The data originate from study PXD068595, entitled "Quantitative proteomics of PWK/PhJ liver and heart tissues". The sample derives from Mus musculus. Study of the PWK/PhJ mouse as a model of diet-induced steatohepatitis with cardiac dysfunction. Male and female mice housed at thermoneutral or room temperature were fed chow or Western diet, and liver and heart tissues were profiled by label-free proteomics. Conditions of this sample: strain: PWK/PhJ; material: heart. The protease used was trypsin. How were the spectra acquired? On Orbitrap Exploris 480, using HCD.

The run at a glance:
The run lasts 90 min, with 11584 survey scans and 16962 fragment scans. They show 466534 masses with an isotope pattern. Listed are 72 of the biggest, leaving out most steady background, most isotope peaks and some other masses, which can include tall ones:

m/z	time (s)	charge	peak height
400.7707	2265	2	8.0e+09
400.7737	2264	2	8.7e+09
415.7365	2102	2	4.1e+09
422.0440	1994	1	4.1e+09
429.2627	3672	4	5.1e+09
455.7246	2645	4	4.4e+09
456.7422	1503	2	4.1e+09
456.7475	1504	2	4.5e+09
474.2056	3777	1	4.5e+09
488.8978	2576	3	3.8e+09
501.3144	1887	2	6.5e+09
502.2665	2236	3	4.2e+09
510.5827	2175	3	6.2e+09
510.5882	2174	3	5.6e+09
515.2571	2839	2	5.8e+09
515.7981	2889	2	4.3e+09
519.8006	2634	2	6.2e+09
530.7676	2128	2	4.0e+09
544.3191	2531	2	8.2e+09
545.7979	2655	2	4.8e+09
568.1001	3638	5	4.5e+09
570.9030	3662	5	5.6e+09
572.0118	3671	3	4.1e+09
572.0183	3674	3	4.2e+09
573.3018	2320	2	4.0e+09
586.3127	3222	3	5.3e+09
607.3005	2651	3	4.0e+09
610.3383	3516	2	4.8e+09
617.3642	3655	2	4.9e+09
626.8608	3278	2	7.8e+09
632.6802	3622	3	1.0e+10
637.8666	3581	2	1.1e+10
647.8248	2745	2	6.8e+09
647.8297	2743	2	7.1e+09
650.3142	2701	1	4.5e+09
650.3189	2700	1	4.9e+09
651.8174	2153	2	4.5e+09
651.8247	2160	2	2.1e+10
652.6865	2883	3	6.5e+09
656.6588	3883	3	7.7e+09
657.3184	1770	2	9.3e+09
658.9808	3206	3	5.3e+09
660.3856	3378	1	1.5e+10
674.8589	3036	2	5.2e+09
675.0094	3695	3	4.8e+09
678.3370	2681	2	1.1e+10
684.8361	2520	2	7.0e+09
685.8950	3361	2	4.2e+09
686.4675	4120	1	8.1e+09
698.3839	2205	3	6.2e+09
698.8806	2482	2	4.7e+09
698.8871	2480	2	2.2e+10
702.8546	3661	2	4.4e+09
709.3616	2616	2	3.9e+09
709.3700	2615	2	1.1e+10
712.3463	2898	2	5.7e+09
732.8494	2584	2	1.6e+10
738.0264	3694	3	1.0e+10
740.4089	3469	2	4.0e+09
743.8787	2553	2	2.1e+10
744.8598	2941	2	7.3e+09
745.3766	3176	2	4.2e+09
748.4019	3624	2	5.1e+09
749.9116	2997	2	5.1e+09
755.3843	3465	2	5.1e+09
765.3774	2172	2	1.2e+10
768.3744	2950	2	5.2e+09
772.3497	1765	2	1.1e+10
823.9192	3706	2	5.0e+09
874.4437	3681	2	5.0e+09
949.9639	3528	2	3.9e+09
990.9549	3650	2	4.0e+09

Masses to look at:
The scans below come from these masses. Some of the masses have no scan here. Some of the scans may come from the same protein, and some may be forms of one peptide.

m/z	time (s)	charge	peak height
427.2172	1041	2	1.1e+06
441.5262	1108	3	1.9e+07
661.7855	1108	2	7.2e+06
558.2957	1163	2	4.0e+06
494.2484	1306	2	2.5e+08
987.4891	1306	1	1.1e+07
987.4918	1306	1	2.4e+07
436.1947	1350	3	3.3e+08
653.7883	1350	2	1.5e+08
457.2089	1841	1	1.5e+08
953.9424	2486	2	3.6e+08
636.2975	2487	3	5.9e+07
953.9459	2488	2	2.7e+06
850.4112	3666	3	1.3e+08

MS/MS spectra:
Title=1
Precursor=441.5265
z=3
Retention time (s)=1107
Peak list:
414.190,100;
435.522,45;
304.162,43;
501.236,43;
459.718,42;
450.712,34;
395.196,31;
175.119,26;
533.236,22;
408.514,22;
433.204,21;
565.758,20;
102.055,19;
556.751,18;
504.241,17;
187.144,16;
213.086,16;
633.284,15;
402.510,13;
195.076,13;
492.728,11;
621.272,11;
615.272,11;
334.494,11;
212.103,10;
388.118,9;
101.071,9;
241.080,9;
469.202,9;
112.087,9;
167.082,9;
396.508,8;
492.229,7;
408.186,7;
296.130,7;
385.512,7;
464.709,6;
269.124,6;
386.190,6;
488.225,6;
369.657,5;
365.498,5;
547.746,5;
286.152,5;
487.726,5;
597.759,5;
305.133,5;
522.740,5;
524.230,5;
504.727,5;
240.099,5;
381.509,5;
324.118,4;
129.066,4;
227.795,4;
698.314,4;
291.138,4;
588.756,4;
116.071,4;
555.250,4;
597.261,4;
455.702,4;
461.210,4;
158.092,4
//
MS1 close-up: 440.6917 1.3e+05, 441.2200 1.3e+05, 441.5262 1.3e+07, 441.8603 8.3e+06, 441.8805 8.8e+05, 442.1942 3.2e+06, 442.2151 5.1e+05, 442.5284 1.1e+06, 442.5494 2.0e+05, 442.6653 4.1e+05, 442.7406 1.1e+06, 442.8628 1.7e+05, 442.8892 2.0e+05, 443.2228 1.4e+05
Putative peptide: QEM[Oxidation]EREAEER (prob. 99%)
Protein: Troponin I, cardiac muscle (Tnni3, P48787)
Interpreted peaks:
101.071: a1
102.055: Imm-E
112.087: Imm-R-NH3
158.092: y1-NH3
175.119: y1
240.099: b2-H2O
241.080: b2-NH3
286.152: y2-H2O
304.162: y2
386.190: y6-H2O++
388.118: b3-NH3
395.196: y6++
433.204: y3
435.522: p-H2O+++
450.712: y7-H2O++
459.718: y7++
501.236: y8-CH4SO++
504.241: y4
524.230: y8-H2O++
533.236: y8++
565.758: y9-CH4SO++
588.756: y9-H2O++
597.759: y9++
615.272: y5-H2O
633.284: y5

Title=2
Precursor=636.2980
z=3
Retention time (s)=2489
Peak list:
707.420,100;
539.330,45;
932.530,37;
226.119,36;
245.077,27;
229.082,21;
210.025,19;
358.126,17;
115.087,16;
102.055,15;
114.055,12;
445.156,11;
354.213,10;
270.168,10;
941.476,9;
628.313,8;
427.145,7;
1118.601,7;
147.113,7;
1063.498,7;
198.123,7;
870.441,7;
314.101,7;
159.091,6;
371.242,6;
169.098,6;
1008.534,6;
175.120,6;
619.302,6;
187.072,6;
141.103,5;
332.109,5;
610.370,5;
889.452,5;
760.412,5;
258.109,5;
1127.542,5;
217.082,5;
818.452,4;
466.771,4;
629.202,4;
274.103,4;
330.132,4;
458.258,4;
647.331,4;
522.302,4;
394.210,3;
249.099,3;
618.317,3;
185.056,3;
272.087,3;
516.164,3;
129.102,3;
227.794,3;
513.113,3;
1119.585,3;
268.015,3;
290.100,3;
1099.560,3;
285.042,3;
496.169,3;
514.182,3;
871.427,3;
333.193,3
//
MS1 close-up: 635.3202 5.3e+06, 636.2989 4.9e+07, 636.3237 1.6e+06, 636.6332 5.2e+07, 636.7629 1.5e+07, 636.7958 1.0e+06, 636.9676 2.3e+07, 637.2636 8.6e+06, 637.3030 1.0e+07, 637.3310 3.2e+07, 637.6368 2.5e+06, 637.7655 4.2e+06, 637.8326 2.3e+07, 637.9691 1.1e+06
Putative peptide: [Acetyl]-ADESSDAAGEPQPAPAPVR (prob. 99%)
Protein: Troponin I, cardiac muscle (Tnni3, P48787)
Interpreted peaks:
102.055: Imm-E
114.055: b1
141.103: int. PA-CO
169.098: int. PA
175.120: y1
187.072: int. DA
198.123: int. PQ-CO
217.082: int. ES
226.119: int. PQ
229.082: b2
245.077: int. DE
258.109: int. DAA
270.168: y5++
272.087: int. SSD-H2O
274.103: int. SDA
290.100: int. SSD
314.101: int. DES-H2O
330.132: a3
332.109: int. DES
354.213: y7++
358.126: b3
371.242: y3
394.210: int. PQPA
427.145: b4-H2O
445.156: b4
458.258: y9-NH3++
466.771: y9++
514.182: b5-H2O
522.302: y5-NH3
539.330: y5
610.370: y6
629.202: b6-H2O
707.420: y7
818.452: y8-NH3
932.530: y9
1118.601: y11

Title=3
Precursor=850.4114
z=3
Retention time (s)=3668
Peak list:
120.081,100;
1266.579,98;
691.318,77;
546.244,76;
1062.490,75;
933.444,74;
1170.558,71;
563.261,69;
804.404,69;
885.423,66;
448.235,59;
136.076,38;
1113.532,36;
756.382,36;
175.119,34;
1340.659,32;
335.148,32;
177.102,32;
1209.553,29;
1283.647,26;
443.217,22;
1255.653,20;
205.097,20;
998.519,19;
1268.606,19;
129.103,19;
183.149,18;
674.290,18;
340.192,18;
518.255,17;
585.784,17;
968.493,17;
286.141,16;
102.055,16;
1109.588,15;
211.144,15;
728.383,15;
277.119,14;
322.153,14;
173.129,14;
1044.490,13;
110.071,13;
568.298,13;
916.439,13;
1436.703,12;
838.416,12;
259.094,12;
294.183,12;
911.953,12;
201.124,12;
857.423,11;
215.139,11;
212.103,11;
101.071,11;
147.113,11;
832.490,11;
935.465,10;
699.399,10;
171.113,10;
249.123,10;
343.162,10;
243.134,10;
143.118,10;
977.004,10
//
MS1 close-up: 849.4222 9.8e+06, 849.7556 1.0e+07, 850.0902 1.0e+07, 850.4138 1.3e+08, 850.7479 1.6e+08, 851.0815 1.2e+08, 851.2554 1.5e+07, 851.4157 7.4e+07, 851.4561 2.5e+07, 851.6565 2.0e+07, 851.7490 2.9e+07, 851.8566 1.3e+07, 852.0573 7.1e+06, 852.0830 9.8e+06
Putative peptide: TRC[Carbamidomethyl]QPLELDGLGFEELQDLC[Carbamidomethyl]R (prob. 99%)
Protein: Troponin I, cardiac muscle (Tnni3, P48787)
Interpreted peaks:
101.071: Imm-Q
102.055: Imm-E
120.081: Imm-F
143.118: int. GL-CO
171.113: int. GL
175.119: y1
177.102: int. GF-CO
183.149: int. PL-CO
205.097: int. GF
211.144: int. PL
215.139: int. LE-CO
243.134: int. LE
249.123: int. FE-CO
259.094: int. EE
277.119: int. FE
286.141: int. LDG
322.153: b5++
335.148: y2
343.162: int. DGLG
443.217: b7++
448.235: y3
518.255: a4
546.244: b4
563.261: y4
568.298: int. PLELD
585.784: b10++
674.290: y5-NH3
691.318: y5
728.383: a6
756.382: b6
804.404: y6
885.423: b7
933.444: y7
998.519: b8
1044.490: y8-H2O
1062.490: y8
1113.532: b9
1170.558: b10
1209.553: y9
1255.653: a11
1266.579: y10
1283.647: b11
1340.659: b12
1436.703: y12

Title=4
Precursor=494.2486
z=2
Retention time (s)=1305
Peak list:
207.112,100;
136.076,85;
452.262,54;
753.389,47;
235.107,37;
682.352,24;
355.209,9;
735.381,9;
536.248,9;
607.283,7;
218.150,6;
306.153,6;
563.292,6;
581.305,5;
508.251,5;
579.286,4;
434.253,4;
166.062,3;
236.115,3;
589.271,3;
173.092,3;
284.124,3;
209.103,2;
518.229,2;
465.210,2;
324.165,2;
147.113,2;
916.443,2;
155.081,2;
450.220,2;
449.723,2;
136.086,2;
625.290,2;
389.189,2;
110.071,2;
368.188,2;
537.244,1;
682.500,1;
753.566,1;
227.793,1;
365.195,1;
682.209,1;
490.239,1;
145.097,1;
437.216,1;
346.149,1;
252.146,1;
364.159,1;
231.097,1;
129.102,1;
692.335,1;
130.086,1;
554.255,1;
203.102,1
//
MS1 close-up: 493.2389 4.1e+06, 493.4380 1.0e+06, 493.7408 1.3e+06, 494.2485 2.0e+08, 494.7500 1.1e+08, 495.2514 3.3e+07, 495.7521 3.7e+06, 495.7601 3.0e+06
Putative peptide: AYATEPHAK (prob. 99%)
Protein: Troponin I, cardiac muscle (Tnni3, P48787)
Interpreted peaks:
110.071: Imm-H
129.102: y1-H2O
130.086: y1-NH3
136.076: Imm-Y
145.097: int. AT-CO
147.113: y1
155.081: int. AT-H2O
173.092: int. AT
203.102: int. TE-CO
207.112: a2
209.103: int. HA
218.150: y2
231.097: int. TE
235.107: b2
306.153: int. PHA
346.149: int. EPH-H2O
355.209: y3
364.159: int. EPH
434.253: y4-H2O
449.723: y8-H2O++
450.220: y8-NH3++
452.262: y4
465.210: int. TEPH
518.229: b5-H2O
563.292: y5-H2O
581.305: y5
682.352: y6
735.381: y7-H2O
753.389: y7
916.443: y8

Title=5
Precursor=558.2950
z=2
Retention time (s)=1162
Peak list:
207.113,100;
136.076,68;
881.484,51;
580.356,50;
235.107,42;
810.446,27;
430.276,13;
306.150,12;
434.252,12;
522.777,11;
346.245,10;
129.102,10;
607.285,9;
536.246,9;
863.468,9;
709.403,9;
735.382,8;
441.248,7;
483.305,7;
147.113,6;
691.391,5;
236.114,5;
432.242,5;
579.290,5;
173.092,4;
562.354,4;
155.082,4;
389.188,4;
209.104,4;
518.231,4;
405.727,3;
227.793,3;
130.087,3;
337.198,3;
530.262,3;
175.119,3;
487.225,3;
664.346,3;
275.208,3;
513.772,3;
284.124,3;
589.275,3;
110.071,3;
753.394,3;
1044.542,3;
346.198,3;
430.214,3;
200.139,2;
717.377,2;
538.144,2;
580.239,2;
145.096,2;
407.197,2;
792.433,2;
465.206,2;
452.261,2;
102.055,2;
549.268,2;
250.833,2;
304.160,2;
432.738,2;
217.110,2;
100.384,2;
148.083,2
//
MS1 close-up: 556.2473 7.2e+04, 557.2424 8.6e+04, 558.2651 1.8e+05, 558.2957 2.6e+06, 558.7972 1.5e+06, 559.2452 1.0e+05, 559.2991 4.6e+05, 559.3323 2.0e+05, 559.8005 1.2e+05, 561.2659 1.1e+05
Relative to scan 4, the neutral mass is about 128.09 Da heavier. Shared peaks include scan 4's b2 and y1. Moved by the same mass: that scan's y2 to 346.245 (y3 here), y3 to 483.305 (y4 here), y4 to 580.356 (y5 here), y5 to 709.403 (y6 here), y6 to 810.446 (y7 here).
Putative peptide: AYATEPHAKK (prob. 99%)
Protein: Troponin I, cardiac muscle (Tnni3, P48787)
Interpreted peaks:
102.055: Imm-E
110.071: Imm-H
129.102: y1-H2O
130.087: y1-NH3
136.076: Imm-Y
145.096: int. AT-CO
147.113: y1
155.082: int. AT-H2O
173.092: int. AT
200.139: int. AK
207.113: a2
209.104: int. HA
235.107: b2
275.208: y2
337.198: int. HAK
346.198: y6-H2O++
346.245: y3
389.188: b4-H2O
405.727: y7++
407.197: b4
432.242: y8-H2O++
432.738: y8-NH3++
434.252: int. PHAK
441.248: y8++
465.206: int. TEPH
483.305: y4
513.772: y9-H2O++
518.231: b5-H2O
522.777: y9++
580.356: y5
691.391: y6-H2O
709.403: y6
792.433: y7-H2O
810.446: y7
863.468: y8-H2O
881.484: y8
1044.542: y9

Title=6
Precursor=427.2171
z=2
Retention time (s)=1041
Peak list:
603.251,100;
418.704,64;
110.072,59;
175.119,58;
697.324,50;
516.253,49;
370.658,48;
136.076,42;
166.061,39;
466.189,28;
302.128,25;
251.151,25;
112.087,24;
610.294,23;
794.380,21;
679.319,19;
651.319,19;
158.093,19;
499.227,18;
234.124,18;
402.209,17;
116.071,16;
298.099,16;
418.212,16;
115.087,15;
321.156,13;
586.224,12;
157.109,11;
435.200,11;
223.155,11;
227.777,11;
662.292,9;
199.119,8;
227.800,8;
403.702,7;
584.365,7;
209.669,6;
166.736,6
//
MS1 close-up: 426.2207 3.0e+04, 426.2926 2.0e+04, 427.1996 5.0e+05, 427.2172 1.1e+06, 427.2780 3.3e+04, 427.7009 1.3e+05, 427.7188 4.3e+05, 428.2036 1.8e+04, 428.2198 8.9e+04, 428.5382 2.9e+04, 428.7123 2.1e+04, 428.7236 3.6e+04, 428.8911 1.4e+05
Putative peptide: RSSANYR (prob. 99%)
Protein: Troponin I, cardiac muscle (Tnni3, P48787)
Interpreted peaks:
112.087: Imm-R-NH3
136.076: Imm-Y
157.109: y1-H2O
158.093: y1-NH3
175.119: y1
321.156: y2-NH3
402.209: b4
418.212: p-H2O++
418.704: p-NH3++
435.200: y3-NH3
499.227: b5-NH3
516.253: b5
610.294: y5
651.319: a6
662.292: b6-NH3
679.319: b6
697.324: y6

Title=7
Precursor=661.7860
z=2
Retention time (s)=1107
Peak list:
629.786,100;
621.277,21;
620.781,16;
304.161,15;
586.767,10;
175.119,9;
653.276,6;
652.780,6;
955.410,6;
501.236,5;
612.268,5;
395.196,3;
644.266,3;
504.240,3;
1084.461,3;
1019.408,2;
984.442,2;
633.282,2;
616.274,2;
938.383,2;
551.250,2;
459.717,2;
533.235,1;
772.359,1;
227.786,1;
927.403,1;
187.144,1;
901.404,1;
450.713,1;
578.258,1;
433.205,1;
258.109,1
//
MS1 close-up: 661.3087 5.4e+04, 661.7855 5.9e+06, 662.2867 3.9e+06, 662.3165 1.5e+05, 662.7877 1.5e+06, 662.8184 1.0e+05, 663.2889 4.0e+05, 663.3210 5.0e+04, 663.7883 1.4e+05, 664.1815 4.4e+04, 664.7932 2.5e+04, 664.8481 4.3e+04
The same neutral mass as scan 1, in a different charge state and at about the same time. The peaks in common include scan 1's y1, y2, y3, y4, y5, y6++, y7++ and y8++.
Putative peptide: QEM[Oxidation]EREAEER (prob. 99%)
Protein: Troponin I, cardiac muscle (Tnni3, P48787)
Interpreted peaks:
175.119: y1
258.109: b2
304.161: y2
395.196: y6++
433.205: y3
450.713: y7-H2O++
459.717: y7++
501.236: y8-CH4SO++
504.240: y4
533.235: y8++
629.786: p-CH4SO++
633.282: y5
652.780: p-H2O++
653.276: p-NH3++
772.359: y6-NH3
901.404: y7-NH3
955.410: b8-CH4SO
1019.408: b8

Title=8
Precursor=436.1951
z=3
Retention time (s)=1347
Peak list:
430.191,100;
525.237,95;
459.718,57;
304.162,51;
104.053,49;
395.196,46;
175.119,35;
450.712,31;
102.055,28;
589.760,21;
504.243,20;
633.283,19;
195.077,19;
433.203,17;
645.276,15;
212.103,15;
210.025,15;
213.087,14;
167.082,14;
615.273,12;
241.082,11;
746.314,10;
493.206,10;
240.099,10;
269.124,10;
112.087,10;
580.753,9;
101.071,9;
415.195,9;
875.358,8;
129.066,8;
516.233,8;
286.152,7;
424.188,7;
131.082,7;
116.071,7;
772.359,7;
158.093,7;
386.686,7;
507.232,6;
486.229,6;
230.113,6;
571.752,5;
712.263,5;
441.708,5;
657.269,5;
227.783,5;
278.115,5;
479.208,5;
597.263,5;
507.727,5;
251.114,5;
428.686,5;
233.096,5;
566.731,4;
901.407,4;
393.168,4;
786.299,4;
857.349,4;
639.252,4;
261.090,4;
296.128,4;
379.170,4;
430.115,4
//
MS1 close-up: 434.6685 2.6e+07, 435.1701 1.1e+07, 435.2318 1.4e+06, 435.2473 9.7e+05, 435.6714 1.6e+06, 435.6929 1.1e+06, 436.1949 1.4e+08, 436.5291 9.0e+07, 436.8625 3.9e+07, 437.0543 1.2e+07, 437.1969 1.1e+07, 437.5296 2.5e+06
Against scan 7, the neutral mass is about 15.99 Da lighter. Recurring here: that scan's y1, y2, y3, y4, y5, y6++ and y7++. Shifted by that mass, divided by the ion's charge: that scan's y8++ to 525.237.
Putative peptide: QEMEREAEER (prob. 99%)
Protein: Troponin I, cardiac muscle (Tnni3, P48787)
Interpreted peaks:
101.071: a1
102.055: Imm-E
104.053: Imm-M
112.087: Imm-R-NH3
158.093: y1-NH3
175.119: y1
230.113: a2
233.096: int. EM-CO
240.099: b2-H2O
241.082: b2-NH3
261.090: int. EM
286.152: y2-H2O
304.162: y2
386.686: y6-NH3++
393.168: b6-H2O++
395.196: y6++
415.195: y3-H2O
428.686: b7-H2O++
430.191: p-H2O+++
433.203: y3
450.712: y7-H2O++
459.718: y7++
486.229: y4-H2O
493.206: b8-H2O++
504.243: y4
516.233: y8-H2O++
525.237: y8++
566.731: b9++
580.753: y9-H2O++
589.760: y9++
615.273: y5-H2O
633.283: y5
657.269: b5-NH3
772.359: y6-NH3
857.349: b7-NH3
901.407: y7-NH3

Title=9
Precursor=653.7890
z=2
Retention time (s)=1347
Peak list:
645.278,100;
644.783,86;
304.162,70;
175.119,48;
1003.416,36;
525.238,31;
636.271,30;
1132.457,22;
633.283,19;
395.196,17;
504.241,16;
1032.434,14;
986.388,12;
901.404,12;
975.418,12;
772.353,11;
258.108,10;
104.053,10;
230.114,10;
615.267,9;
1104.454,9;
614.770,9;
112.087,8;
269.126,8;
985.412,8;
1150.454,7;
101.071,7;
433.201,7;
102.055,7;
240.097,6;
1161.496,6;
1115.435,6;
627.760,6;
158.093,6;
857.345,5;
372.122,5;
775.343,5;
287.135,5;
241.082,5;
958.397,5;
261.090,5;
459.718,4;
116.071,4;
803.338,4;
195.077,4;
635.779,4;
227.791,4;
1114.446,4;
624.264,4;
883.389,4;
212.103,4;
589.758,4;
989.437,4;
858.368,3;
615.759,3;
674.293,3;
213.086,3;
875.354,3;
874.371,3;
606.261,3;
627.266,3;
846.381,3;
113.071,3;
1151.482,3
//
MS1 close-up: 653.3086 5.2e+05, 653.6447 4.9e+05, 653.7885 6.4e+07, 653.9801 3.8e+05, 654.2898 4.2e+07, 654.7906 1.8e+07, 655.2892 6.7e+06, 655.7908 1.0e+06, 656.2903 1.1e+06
Same neutral mass as scan 8, in a different charge state and at about the same time. The peaks in common include that scan's y2, y3, y4, y5, y6++, y7++, y8++ and y9++.
Putative peptide: QEMEREAEER (prob. 99%)
Protein: Troponin I, cardiac muscle (Tnni3, P48787)
Interpreted peaks:
101.071: a1
102.055: Imm-E
104.053: Imm-M
112.087: Imm-R-NH3
158.093: y1-NH3
175.119: y1
230.114: a2
240.097: b2-H2O
241.082: b2-NH3
258.108: b2
261.090: int. EM
287.135: y2-NH3
304.162: y2
372.122: b3-NH3
395.196: y6++
433.201: y3
459.718: y7++
504.241: y4
525.238: y8++
589.758: y9++
633.283: y5
644.783: p-H2O++
645.278: p-NH3++
674.293: b5
772.353: y6-NH3
775.343: a6
803.338: b6
846.381: a7
857.345: b7-NH3
874.371: b7
901.404: y7-NH3
975.418: a8
985.412: b8-H2O
986.388: b8-NH3
1003.416: b8
1032.434: y8-NH3
1114.446: b9-H2O
1115.435: b9-NH3
1132.457: b9

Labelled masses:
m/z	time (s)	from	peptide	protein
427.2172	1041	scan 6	RSSANYR	Tnni3
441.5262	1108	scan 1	QEM[Oxidation]EREAEER	Tnni3
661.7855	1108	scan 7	QEM[Oxidation]EREAEER	Tnni3
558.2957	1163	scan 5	AYATEPHAKK	Tnni3
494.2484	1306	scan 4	AYATEPHAK	Tnni3
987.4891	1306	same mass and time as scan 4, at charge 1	AYATEPHAK	Tnni3
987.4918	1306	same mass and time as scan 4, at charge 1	AYATEPHAK	Tnni3
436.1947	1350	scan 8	QEMEREAEER	Tnni3
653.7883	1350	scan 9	QEMEREAEER	Tnni3
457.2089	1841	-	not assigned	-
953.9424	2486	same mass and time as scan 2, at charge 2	[Acetyl]-ADESSDAAGEPQPAPAPVR	Tnni3
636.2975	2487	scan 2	[Acetyl]-ADESSDAAGEPQPAPAPVR	Tnni3
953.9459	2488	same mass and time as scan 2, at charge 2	[Acetyl]-ADESSDAAGEPQPAPAPVR	Tnni3
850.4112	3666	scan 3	TRC[Carbamidomethyl]QPLELDGLGFEELQDLC[Carbamidomethyl]R	Tnni3

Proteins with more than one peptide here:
- Scans 1, 2, 3, 4, 5, 6, 7, 8 and 9: 6 peptides of Troponin I, cardiac muscle (Tnni3, P48787). These scans cover residues 2-20, 22-38, 60-69 and 79-99 of its 211 residues.